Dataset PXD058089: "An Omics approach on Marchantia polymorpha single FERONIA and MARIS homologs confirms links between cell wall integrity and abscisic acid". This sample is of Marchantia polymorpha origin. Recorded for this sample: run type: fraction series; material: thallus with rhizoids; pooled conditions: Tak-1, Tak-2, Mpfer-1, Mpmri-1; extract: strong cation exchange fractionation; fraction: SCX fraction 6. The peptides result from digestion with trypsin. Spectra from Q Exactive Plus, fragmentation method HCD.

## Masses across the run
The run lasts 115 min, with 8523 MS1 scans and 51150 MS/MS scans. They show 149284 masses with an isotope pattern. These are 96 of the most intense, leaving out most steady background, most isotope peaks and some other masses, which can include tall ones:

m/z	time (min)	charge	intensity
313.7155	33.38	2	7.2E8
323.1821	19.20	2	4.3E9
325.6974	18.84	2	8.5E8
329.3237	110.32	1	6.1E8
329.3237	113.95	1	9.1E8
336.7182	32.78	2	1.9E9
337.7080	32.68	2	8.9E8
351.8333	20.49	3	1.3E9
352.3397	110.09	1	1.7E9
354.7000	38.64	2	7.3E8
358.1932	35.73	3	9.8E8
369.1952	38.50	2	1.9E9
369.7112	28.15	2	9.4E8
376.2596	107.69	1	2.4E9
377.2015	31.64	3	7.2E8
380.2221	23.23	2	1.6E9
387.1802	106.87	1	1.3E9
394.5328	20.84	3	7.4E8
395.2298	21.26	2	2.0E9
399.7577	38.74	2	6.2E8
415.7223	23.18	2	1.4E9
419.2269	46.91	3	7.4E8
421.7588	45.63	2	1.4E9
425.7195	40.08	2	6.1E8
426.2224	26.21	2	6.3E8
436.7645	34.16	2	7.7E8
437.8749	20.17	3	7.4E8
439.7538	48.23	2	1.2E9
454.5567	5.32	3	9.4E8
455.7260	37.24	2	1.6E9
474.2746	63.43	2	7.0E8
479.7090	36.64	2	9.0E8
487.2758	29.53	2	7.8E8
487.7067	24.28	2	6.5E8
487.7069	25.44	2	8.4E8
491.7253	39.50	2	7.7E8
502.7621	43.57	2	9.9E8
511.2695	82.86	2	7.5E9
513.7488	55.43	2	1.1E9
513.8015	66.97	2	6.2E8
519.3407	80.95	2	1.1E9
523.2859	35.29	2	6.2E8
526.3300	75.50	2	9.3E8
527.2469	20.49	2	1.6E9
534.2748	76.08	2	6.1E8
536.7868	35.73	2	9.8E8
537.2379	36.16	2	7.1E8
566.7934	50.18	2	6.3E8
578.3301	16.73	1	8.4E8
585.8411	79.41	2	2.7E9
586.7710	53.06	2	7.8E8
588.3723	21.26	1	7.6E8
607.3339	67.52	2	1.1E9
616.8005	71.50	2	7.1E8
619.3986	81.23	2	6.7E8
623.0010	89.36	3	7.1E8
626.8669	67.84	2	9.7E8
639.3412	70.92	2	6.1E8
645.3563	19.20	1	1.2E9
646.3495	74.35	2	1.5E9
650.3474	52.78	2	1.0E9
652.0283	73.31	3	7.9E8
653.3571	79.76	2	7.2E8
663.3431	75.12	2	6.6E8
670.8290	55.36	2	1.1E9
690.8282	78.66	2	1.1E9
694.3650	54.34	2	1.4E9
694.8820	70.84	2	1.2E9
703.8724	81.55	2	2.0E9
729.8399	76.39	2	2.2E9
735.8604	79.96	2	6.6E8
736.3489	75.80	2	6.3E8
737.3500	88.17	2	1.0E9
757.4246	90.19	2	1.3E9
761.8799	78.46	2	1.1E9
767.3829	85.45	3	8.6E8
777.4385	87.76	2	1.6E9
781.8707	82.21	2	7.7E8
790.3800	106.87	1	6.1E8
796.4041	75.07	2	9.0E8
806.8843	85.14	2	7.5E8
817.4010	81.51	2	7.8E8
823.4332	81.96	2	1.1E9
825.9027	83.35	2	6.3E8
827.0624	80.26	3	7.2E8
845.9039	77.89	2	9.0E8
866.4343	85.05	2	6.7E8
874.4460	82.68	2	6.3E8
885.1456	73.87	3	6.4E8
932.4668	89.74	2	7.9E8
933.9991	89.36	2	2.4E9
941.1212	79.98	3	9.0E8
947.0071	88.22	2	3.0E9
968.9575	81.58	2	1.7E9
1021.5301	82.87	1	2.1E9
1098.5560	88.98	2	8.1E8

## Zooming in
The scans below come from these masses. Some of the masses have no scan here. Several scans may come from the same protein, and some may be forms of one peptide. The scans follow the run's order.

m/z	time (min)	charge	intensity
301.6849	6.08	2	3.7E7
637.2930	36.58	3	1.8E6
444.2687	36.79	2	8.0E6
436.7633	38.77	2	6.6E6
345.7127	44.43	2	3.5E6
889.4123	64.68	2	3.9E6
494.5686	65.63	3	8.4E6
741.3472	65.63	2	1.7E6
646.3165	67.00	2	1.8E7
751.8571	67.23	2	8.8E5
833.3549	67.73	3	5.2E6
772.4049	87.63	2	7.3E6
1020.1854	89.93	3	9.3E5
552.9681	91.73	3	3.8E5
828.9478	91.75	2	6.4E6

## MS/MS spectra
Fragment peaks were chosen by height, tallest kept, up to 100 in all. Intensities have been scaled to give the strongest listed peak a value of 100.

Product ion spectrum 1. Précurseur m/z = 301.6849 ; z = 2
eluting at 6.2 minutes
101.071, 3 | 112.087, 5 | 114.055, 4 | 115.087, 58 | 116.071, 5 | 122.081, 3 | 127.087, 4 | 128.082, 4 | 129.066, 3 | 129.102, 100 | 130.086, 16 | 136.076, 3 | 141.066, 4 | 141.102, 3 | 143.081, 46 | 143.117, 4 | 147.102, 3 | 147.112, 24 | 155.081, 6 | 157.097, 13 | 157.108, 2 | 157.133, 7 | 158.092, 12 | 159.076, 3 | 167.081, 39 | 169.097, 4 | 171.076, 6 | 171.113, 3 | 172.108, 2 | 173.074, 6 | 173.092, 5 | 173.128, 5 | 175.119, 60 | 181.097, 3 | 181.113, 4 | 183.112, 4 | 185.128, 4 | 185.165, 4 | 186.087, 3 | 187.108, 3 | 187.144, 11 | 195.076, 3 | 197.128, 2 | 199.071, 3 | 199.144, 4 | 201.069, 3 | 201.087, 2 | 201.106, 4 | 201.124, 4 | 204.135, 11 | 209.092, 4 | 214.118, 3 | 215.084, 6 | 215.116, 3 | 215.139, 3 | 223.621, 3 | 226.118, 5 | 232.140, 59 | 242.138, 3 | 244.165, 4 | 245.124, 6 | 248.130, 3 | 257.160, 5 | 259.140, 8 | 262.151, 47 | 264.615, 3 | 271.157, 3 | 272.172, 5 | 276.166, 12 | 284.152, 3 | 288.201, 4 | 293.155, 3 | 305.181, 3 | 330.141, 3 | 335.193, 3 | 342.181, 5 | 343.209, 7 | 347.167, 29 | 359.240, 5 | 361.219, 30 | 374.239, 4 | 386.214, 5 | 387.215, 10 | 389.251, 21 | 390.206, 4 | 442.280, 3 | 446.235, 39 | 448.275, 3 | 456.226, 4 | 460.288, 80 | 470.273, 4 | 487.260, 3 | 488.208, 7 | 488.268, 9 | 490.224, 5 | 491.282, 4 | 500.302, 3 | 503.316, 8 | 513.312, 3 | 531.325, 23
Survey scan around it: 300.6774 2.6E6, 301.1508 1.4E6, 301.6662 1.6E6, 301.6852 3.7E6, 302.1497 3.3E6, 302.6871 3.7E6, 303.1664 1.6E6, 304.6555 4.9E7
Proposed peptides:
1) AAAGKGK | favoured, 65%
2) other | outside chance, 35%
From: Uncharacterized protein (AXG93_3911s1410, A0A176W340), if the peptide is right
Labelled peaks:
mz,ion
115.09,a2+
129.10,y1-H2O+
130.09,y1-NH3+
143.08,b2+
147.11,y1+
187.11,y2-NH3+
204.14,y2+
214.12,b3+
257.16,internal AGK
389.25,y4+
460.29,y5+
531.33,y6+

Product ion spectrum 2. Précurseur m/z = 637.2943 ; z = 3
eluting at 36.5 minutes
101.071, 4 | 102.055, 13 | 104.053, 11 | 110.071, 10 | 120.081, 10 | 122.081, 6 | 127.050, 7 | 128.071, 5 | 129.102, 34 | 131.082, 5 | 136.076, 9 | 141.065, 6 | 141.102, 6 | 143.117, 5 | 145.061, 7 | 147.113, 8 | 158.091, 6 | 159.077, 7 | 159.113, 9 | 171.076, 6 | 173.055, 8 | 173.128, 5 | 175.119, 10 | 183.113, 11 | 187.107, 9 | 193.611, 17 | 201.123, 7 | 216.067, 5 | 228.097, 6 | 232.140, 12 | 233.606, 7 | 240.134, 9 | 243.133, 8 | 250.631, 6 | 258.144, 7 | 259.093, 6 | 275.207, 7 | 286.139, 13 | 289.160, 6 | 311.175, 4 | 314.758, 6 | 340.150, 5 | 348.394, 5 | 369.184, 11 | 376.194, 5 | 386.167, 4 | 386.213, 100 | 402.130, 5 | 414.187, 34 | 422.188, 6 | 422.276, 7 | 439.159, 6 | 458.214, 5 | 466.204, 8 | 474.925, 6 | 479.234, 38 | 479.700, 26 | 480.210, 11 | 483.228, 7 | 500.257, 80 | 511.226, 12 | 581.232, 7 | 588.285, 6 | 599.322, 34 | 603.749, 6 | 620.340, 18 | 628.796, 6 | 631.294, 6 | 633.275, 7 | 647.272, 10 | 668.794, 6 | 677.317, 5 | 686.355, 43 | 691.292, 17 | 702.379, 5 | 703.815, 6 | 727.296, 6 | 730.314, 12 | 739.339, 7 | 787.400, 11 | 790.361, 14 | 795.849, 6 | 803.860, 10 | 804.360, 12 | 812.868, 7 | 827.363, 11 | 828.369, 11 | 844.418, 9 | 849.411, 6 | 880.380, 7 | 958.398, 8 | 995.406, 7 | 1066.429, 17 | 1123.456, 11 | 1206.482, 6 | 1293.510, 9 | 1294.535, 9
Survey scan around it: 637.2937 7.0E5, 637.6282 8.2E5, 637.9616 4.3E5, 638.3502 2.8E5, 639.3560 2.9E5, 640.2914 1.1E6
Proposed peptides:
1) GDLEAAHGEDAGTSVNPGGR | secure, 99%
From: GOLD domain-containing protein (AXG93_3698s1070, A0A176VYY7)
Labelled peaks:
mz,ion
102.06,immonium E
110.07,immonium H
131.08,internal GT-CO
141.07,internal GT-H2O
145.06,a2+
158.09,y1-NH3+
159.08,internal GT
159.11,internal SV-CO
173.06,b2+
175.12,y1+
187.11,internal SV
193.61,y4++
232.14,y2+
243.13,internal LE
250.63,y5++
258.14,a3+
286.14,b3+
289.16,y3+
369.18,y4-NH3+
386.21,y4+
439.16,internal HGED
483.23,y5-NH3+
500.26,y5+
599.32,y6+
603.75,b13-H2O++
631.29,parent-H2O+++
647.27,b14-H2O++
668.79,y14-NH3++
677.32,y14++
686.36,y7+
703.82,y15-H2O++
739.34,y16-H2O++
787.40,y8+
803.86,y17-H2O++
804.36,y17-NH3++
812.87,y17++
844.42,y9+
880.38,b9+
995.41,b10+
1066.43,b11+
1123.46,b12+
1206.48,b13-H2O+

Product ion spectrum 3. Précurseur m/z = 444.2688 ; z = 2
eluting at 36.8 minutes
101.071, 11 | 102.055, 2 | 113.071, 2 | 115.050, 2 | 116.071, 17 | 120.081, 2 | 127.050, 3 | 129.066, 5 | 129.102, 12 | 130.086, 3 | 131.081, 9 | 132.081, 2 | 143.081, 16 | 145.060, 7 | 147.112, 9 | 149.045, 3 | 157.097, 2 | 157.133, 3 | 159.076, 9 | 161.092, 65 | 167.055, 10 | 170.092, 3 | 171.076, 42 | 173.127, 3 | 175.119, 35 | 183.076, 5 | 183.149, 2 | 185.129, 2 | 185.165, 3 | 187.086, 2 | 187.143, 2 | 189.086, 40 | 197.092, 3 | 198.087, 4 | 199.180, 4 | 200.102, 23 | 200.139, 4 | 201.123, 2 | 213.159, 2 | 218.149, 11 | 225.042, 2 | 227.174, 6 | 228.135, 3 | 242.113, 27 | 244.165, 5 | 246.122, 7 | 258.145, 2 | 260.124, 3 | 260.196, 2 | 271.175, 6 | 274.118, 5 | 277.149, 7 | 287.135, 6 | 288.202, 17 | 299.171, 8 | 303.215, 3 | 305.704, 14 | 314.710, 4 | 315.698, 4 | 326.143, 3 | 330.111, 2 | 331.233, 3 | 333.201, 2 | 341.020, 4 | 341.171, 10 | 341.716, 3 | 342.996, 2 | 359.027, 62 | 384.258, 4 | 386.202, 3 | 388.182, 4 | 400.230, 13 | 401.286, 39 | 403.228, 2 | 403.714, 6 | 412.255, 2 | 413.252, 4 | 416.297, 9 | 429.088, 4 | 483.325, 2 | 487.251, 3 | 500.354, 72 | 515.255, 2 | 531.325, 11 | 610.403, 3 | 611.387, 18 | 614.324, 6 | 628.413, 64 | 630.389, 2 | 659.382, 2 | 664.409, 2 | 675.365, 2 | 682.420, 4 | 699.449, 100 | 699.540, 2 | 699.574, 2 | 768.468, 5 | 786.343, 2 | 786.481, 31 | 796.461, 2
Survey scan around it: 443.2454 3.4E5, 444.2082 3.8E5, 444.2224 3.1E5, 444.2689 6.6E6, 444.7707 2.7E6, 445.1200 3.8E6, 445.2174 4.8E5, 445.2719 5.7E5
Proposed peptides:
1) TSAQVILR | secure, 99%
From: NADP-dependent oxidoreductase domain-containing protein (Mp_1g02640, A0AAF6AKS8)
Labelled peaks:
mz,ion
101.07,immonium Q
131.08,internal SA-CO
159.08,internal SA
161.09,a2+
171.08,b2-H2O+
175.12,y1+
185.17,internal VI-CO
189.09,b2+
199.18,internal IL-CO
200.10,internal AQ
200.14,internal QV-CO
213.16,internal VI
227.17,internal IL
228.14,internal QV
242.11,b3-H2O+
260.12,b3+
271.18,y2-NH3+
287.14,internal SAQ
288.20,y2+
299.17,internal AQV
314.71,y5++
341.72,y6-NH3++
384.26,y3-NH3+
386.20,internal SAQV
388.18,b4+
401.29,y3+
412.26,internal AQVI
483.33,y4-NH3+
487.25,b5+
500.35,y4+
611.39,y5-NH3+
628.41,y5+
682.42,y6-NH3+
699.45,y6+
768.47,y7-H2O+
786.48,y7+

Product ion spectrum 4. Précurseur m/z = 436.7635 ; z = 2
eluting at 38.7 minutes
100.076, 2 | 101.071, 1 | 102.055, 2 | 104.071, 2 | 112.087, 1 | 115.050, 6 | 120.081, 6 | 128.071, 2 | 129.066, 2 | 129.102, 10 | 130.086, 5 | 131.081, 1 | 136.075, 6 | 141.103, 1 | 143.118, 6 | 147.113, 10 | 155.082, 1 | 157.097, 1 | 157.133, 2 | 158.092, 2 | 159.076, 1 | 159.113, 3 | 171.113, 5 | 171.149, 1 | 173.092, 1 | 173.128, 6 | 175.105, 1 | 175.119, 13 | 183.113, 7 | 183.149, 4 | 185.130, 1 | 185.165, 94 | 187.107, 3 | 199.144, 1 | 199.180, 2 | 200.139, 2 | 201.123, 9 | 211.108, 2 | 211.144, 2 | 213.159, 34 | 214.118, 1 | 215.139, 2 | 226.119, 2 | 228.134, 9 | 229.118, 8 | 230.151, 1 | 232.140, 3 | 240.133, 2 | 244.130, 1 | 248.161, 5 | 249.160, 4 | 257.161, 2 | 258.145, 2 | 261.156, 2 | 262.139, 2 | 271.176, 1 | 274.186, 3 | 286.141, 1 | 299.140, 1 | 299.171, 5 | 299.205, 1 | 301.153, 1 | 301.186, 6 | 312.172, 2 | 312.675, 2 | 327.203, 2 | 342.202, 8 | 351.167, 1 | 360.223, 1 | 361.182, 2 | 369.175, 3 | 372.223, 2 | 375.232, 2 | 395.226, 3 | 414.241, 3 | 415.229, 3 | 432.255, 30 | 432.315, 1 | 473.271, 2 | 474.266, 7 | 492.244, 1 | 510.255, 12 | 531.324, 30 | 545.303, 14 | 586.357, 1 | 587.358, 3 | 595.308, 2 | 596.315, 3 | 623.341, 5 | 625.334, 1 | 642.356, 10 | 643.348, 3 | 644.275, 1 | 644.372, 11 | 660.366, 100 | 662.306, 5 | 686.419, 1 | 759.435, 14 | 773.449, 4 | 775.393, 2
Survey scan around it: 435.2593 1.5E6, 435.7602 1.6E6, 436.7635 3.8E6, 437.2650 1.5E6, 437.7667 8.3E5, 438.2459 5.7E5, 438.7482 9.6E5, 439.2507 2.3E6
Proposed peptides:
1) LVEVGTVR | secure, 99%
From: NADP-dependent oxidoreductase domain-containing protein (Mp_1g02640, A0AAF6AKS8)
Labelled peaks:
mz,ion
102.06,immonium E
112.09,immonium R-NH3
129.10,internal VG-CO
131.08,internal GT-CO
157.10,internal VG
158.09,y1-NH3+
159.08,internal GT
173.13,internal TV-CO
175.12,y1+
183.11,internal TV-H2O
185.17,a2+
201.12,internal TV
211.11,internal VE-H2O
213.16,b2+
229.12,internal VE
240.13,internal VGT-H2O
257.16,y2-NH3+
258.15,internal VGT
274.19,y2+
286.14,internal EVG
342.20,b3+
375.23,y3+
414.24,y4-H2O+
415.23,y4-NH3+
432.26,y4+
531.32,y5+
642.36,y6-H2O+
660.37,y6+
759.44,y7+

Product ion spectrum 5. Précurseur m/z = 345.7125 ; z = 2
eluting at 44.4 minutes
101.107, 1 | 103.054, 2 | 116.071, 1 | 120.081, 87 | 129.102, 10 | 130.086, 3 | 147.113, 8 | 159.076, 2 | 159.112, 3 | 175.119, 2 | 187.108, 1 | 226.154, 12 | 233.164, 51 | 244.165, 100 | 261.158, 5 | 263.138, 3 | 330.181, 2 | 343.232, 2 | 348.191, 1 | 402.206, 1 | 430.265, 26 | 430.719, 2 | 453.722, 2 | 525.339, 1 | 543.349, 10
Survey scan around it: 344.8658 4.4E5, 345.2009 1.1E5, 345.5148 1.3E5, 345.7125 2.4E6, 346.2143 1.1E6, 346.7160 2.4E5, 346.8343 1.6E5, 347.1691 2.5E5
Proposed peptides:
1) TLKSGGK | uncertain, 40%
2) other | uncertain, 60%
From: Uncharacterized protein (MARPO_0058s0046, A0A2R6WTR3), if the peptide is right
Labelled peaks:
mz,ion
101.11,immonium K
129.10,y1-H2O+
130.09,y1-NH3+
147.11,y1+
187.11,y2-NH3+
261.16,y3+
330.18,y4-H2O+
343.23,b3+
348.19,y4+
430.27,b4+

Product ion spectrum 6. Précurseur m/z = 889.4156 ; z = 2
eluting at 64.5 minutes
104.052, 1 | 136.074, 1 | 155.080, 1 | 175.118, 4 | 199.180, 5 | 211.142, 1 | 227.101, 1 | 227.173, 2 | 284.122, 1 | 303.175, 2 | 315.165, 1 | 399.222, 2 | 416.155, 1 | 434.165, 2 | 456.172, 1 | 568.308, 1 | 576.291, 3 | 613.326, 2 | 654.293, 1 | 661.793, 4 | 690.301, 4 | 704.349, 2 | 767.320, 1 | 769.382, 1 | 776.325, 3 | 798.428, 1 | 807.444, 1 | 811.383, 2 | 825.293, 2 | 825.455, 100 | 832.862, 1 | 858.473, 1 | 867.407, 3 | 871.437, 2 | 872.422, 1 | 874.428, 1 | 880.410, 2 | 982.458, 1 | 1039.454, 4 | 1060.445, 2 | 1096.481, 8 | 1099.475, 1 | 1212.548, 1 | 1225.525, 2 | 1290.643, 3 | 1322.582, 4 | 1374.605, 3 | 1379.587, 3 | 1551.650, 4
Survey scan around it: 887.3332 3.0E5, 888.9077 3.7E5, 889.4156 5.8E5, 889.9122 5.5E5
Proposed peptides:
1) LLGDGPEGGDYQC[+57.0215]LQR | secure, 99%
From: Terpene cyclase/mutase family member (AXG93_3818s1210, A0A176VI91)
Labelled peaks:
mz,ion
136.07,immonium Y
175.12,y1+
199.18,a2+
227.17,b2+
284.12,internal GPE
303.18,y2+
399.22,b4+
456.17,internal PEGGD
576.29,y4+
661.79,y11++
690.30,y12++
704.35,y5+
767.32,y14-H2O++
776.33,y14++
832.86,y15++
867.41,y6+
880.41,parent-H2O++
1039.45,y8+
1096.48,y9+
1225.53,y10+
1322.58,y11+
1379.59,y12+
1551.65,y14+

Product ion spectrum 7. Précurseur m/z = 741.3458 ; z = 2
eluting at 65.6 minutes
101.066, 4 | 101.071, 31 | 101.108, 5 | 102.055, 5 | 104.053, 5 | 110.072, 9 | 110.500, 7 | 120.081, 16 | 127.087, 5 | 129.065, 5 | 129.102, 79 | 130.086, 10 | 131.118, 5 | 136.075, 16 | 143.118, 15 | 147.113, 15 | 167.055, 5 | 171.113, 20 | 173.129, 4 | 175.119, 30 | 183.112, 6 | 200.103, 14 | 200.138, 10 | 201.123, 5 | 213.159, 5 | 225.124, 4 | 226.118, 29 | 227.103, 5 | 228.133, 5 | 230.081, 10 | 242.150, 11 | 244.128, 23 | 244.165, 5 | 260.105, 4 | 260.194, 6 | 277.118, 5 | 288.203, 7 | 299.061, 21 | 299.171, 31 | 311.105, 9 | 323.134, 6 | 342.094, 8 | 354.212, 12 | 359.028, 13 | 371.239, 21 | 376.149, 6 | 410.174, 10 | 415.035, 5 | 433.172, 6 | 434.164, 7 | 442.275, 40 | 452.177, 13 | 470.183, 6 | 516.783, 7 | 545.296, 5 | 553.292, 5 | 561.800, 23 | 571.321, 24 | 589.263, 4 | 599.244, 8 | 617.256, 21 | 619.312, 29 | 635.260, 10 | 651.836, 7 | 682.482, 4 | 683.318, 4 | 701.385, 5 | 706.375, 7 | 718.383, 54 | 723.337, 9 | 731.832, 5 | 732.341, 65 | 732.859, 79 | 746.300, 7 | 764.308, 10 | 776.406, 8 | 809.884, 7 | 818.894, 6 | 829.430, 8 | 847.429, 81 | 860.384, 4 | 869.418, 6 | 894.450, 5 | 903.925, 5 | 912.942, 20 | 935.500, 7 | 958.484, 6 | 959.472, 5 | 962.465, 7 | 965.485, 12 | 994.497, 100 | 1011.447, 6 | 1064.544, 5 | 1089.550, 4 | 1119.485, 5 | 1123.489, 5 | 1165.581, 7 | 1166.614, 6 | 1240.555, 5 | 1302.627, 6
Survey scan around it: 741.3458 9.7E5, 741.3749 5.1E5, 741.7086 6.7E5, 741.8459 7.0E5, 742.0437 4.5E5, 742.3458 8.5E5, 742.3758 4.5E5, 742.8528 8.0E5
Proposed peptides:
1) EDDKFEFEAPVR | secure, 99%
From: GOLD domain-containing protein (AXG93_3698s1070, A0A176VYY7)
Labelled peaks:
mz,ion
101.11,immonium K
102.06,a1+
120.08,immonium F
175.12,y1+
244.13,internal DK
277.12,internal FE
342.09,b3-H2O+
354.21,y3-NH3+
371.24,y3+
442.28,y4+
470.18,b4-H2O+
561.80,y9++
571.32,y5+
617.26,b5-H2O+
619.31,y10++
635.26,b5+
718.38,y6+
732.34,parent-H2O++
746.30,b6-H2O+
764.31,b6+
847.43,y7+
994.50,y8+

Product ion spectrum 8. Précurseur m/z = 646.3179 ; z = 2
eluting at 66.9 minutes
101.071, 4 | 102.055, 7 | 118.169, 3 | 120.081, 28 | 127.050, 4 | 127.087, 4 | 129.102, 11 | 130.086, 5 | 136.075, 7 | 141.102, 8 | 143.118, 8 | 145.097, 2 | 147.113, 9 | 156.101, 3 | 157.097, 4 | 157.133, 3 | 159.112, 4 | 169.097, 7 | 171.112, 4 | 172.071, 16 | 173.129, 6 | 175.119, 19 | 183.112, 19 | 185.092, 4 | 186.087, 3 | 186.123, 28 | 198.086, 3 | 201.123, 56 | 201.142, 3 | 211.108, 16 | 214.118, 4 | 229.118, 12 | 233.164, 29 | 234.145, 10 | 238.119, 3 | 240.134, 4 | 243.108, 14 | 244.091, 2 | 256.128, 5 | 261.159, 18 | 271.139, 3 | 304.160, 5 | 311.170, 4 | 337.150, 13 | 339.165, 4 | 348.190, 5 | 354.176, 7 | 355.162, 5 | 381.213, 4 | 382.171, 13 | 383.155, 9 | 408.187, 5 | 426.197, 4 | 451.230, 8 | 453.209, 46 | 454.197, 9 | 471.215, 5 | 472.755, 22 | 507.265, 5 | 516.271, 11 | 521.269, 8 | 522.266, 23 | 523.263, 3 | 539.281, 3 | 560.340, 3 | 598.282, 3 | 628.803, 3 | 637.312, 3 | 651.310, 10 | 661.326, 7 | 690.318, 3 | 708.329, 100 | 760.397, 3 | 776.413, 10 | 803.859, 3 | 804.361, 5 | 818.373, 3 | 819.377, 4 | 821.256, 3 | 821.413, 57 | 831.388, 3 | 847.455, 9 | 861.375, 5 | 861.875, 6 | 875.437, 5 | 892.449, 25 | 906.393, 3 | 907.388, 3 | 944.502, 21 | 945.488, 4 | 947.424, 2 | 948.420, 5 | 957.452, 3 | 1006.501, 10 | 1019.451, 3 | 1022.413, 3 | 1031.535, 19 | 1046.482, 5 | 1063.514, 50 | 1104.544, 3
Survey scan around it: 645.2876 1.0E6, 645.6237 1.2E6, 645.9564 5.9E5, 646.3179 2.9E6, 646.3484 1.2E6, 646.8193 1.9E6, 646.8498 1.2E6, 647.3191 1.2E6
Proposed peptides:
1) EVGNALGEAFER | secure, 99%
From: NADP-dependent oxidoreductase domain-containing protein (Mp_1g02640, A0AAF6AKS8)
Labelled peaks:
mz,ion
102.06,a1+
120.08,immonium F
129.10,internal VG-CO
143.12,internal LG-CO
157.10,internal VG
171.11,internal LG
172.07,internal GN
175.12,y1+
186.09,internal NA
201.12,a2+
211.11,b2-H2O+
229.12,b2+
243.11,internal GNA
271.14,internal VGN
304.16,y2+
382.17,b4-H2O+
383.16,b4-NH3+
451.23,y3+
453.21,b5-H2O+
454.20,b5-NH3+
471.22,b5+
522.27,y4+
637.31,parent-H2O++
651.31,y5+
690.32,y6-H2O+
708.33,y6+
821.41,y7+
892.45,y8+
1006.50,y9+
1046.48,y10-NH3+
1063.51,y10+

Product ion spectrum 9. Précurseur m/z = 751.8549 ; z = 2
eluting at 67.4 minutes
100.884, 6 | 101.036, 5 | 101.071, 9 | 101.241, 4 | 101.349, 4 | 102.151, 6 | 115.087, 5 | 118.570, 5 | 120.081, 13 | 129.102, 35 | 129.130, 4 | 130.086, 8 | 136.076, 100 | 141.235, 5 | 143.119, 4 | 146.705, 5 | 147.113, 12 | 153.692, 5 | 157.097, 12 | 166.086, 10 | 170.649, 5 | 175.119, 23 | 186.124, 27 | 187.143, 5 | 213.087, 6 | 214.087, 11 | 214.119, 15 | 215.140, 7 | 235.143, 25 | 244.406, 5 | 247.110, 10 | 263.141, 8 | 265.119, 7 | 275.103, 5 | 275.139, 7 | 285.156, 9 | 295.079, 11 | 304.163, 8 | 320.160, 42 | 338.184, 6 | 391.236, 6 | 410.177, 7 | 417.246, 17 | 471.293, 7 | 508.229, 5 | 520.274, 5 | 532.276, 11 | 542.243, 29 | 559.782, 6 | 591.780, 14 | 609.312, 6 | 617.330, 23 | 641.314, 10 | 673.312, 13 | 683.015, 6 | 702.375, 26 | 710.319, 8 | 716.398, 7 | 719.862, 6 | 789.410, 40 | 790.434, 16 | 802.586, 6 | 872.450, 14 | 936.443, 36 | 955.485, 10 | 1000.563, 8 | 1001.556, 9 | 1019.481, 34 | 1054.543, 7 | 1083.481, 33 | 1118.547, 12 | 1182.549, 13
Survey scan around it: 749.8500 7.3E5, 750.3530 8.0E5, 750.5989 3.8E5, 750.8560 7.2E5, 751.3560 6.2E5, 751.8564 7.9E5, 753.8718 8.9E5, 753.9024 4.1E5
Proposed peptides: none found

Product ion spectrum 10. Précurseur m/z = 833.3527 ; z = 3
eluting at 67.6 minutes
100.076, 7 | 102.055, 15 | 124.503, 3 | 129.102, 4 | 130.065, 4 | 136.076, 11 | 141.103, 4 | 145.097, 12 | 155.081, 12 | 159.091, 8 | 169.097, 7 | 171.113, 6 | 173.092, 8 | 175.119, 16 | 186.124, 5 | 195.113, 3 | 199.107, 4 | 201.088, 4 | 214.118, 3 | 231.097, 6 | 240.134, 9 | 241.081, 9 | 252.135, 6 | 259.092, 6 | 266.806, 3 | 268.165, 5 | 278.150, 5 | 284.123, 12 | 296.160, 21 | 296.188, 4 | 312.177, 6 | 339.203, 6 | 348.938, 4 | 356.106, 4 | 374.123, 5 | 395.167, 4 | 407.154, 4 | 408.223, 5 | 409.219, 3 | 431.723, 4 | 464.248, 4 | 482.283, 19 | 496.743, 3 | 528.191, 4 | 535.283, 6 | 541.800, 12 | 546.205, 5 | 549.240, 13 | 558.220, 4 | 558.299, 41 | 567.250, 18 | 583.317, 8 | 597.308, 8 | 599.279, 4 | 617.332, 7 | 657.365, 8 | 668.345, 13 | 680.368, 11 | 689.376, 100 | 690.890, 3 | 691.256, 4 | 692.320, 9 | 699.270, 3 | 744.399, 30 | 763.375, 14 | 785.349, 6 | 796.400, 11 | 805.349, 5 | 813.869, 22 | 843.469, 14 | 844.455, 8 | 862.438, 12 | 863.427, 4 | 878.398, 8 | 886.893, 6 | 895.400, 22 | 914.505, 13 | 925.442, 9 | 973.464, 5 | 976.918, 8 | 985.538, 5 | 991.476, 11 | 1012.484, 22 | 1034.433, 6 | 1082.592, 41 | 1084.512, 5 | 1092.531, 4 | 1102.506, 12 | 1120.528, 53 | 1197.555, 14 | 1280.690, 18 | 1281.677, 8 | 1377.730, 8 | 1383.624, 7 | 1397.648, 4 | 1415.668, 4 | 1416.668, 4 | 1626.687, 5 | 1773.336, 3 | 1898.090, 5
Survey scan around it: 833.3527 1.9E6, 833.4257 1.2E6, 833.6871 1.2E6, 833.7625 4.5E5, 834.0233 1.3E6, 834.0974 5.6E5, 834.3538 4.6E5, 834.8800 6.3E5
Proposed peptides:
1) ATEEDYYGGEWNASEQADGLHR | secure, 99%
From: Major facilitator superfamily (MFS) profile domain-containing protein (AXG93_2506s1030, A0A176VZ04)
Labelled peaks:
mz,ion
102.06,immonium E
136.08,immonium Y
145.10,a2+
155.08,b2-H2O+
159.09,immonium W
173.09,b2+
175.12,y1+
284.12,b3-H2O+
312.18,y2+
407.15,internal YGGE
482.28,y4+
528.19,b5-H2O+
546.21,b5+
597.31,y5+
599.28,y11++
668.35,y6+
691.26,b6-H2O+
692.32,y12++
785.35,y14++
796.40,y7+
805.35,y15-NH3++
813.87,y15++
886.89,y16-NH3++
895.40,y16++
925.44,y8+
976.92,y17++
1012.48,y9+
1034.43,y18++
1197.56,y11+
1383.62,y12+

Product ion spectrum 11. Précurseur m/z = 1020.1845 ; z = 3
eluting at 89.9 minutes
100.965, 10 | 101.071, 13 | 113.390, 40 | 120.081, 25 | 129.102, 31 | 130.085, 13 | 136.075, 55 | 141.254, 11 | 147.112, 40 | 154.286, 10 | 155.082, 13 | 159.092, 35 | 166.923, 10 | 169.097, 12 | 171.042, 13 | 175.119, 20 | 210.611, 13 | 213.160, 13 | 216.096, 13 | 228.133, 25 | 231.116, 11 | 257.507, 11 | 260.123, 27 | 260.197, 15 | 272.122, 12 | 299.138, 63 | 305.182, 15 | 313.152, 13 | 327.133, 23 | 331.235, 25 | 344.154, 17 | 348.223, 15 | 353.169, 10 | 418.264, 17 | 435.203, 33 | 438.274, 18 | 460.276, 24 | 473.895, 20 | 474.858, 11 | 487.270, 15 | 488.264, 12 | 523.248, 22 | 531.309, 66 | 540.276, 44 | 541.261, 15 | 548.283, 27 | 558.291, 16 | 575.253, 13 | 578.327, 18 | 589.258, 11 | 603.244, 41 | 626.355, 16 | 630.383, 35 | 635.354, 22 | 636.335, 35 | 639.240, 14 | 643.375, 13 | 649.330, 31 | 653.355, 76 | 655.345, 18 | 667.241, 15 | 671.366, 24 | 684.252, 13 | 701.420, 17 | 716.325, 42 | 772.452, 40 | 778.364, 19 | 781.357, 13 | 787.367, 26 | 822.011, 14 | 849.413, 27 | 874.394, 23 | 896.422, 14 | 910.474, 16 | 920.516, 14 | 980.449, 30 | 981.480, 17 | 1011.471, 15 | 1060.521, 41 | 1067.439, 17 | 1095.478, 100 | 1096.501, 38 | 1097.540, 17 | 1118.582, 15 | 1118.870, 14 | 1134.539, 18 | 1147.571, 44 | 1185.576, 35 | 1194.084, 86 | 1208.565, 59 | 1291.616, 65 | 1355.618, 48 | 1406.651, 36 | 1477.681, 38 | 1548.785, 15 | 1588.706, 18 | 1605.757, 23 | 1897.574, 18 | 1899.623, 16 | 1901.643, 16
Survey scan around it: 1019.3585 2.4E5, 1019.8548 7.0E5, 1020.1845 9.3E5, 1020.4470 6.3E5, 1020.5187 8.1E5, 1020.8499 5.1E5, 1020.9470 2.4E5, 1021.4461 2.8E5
Proposed peptides:
1) LNTGATIPAVGLGTWQADGSSC[+57.0215]QAAVAEALK as its M+1 isotope | secure, 99%
From: NADP-dependent oxidoreductase domain-containing protein (Mp_1g02640, A0AAF6AKS8)
Labelled peaks:
mz,ion
101.07,immonium Q
129.10,y1-H2O+
130.09,y1-NH3+
147.11,y1+
159.09,immonium W
228.13,b2+
260.20,y2+
272.12,internal AEA
331.24,y3+
344.15,internal NTGA
460.28,y4+
531.31,y5+
540.28,b6-H2O+
541.26,b6-NH3+
558.29,b6+
630.38,y6+
643.38,a7+
653.36,b7-H2O+
671.37,b7+
701.42,y7+
772.45,y8+
896.42,y17++
920.52,b10-H2O+
1060.52,y21++
1147.57,y11+
1185.58,y24-NH3++
1194.08,y24++
1291.62,y13+
1406.65,y14+
1477.68,y15+
1588.71,y16-NH3+
1605.76,y16+

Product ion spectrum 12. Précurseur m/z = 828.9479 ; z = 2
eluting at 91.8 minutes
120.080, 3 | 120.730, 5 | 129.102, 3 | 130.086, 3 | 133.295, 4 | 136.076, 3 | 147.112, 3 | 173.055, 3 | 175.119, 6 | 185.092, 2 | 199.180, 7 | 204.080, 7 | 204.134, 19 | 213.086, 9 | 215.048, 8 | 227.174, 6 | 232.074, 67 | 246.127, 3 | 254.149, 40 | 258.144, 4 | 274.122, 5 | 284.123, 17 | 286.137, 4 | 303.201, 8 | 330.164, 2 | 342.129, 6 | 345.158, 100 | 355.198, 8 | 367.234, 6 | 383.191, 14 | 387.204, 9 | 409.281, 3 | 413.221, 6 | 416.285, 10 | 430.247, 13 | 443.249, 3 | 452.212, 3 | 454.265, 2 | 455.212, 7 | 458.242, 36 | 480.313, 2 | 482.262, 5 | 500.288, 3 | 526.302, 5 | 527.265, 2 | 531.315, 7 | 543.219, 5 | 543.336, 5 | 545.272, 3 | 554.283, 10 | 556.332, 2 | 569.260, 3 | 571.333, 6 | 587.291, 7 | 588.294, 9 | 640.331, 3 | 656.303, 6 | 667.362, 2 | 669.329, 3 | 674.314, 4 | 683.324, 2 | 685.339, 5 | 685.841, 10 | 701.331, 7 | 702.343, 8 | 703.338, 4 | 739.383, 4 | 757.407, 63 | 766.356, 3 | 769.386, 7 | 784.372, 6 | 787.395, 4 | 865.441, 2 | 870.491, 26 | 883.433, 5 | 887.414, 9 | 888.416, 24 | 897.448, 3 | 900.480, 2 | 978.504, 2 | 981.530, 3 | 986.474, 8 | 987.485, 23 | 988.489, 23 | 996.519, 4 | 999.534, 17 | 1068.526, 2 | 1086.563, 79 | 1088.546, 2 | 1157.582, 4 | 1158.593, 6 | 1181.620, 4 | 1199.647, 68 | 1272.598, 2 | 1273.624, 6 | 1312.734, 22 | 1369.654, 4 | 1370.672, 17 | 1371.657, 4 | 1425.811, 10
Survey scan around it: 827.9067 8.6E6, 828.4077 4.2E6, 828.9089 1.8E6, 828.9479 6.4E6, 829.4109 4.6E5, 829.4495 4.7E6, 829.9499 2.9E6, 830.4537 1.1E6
Proposed peptides:
1) AC[+57.0215]LILSELPEDLVGK | secure, 99%
From: Terpene cyclase/mutase family member (AXG93_3818s1210, A0A176VI91)
Labelled peaks:
mz,ion
129.10,y1-H2O+
130.09,y1-NH3+
147.11,y1+
199.18,internal LI-CO
204.08,a2+
204.13,y2+
227.17,internal LI
232.07,b2+
246.13,internal C[+57.0215]L-CO
274.12,internal C[+57.0215]L
303.20,y3+
330.16,internal LSE
342.13,internal PED
345.16,b3+
387.20,internal C[+57.0215]LI
416.29,y4+
430.25,a4+
443.25,internal ILSE
455.21,internal LPED
458.24,b4+
500.29,internal C[+57.0215]LIL
531.32,y5+
554.28,internal PEDLV
757.41,y7+
769.39,b7-H2O+
787.40,b7+
870.49,y8+
900.48,b8+
981.53,y9-H2O+
999.53,y9+
1086.56,y10+
1199.65,y11+
1312.73,y12+
1425.81,y13+

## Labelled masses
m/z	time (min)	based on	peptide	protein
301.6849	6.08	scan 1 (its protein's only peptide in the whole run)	AAAGKGK (uncertain)	Uncharacterized protein (A0A176W340), if the peptide is right (rests on one peptide)
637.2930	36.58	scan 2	GDLEAAHGEDAGTSVNPGGR	GOLD domain-containing protein (A0A176VYY7)
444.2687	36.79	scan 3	TSAQVILR	NADP-dependent oxidoreductase domain-containing protein (A0AAF6AKS8)
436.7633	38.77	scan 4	LVEVGTVR	NADP-dependent oxidoreductase domain-containing protein (A0AAF6AKS8)
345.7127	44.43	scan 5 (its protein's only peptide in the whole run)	TLKSGGK (only a guess)	Uncharacterized protein (A0A2R6WTR3), if the peptide is right (rests on one peptide)
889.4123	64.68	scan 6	LLGDGPEGGDYQC[+57.0215]LQR	Terpene cyclase/mutase family member (A0A176VI91)
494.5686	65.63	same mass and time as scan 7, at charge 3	EDDKFEFEAPVR	GOLD domain-containing protein (A0A176VYY7)
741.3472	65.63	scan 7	EDDKFEFEAPVR	GOLD domain-containing protein (A0A176VYY7)
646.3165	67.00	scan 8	EVGNALGEAFER	NADP-dependent oxidoreductase domain-containing protein (A0AAF6AKS8)
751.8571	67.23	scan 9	unknown	-
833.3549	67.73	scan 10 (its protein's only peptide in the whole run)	ATEEDYYGGEWNASEQADGLHR	Major facilitator superfamily (MFS) profile domain-containing protein (A0A176VZ04) (rests on one peptide)
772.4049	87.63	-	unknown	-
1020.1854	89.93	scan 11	LNTGATIPAVGLGTWQADGSSC[+57.0215]QAAVAEALK as its M+1 isotope	NADP-dependent oxidoreductase domain-containing protein (A0AAF6AKS8)
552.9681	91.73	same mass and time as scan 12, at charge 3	AC[+57.0215]LILSELPEDLVGK	Terpene cyclase/mutase family member (A0A176VI91)
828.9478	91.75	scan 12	AC[+57.0215]LILSELPEDLVGK	Terpene cyclase/mutase family member (A0A176VI91)

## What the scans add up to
- Scans 2 and 7: 2 peptides of GOLD domain-containing protein (AXG93_3698s1070, A0A176VYY7). These scans cover residues 86-97 and 435-454 of its 674 residues.
- Scans 3, 4, 8 and 11: 4 peptides of NADP-dependent oxidoreductase domain-containing protein (Mp_1g02640, A0AAF6AKS8). These scans cover residues 6-36, 53-64, 147-154 and 263-270 of its 345 residues.
- Scans 6 and 12: 2 peptides of Terpene cyclase/mutase family member (AXG93_3818s1210, A0A176VI91). These scans cover residues 187-202 and 493-507 of its 758 residues.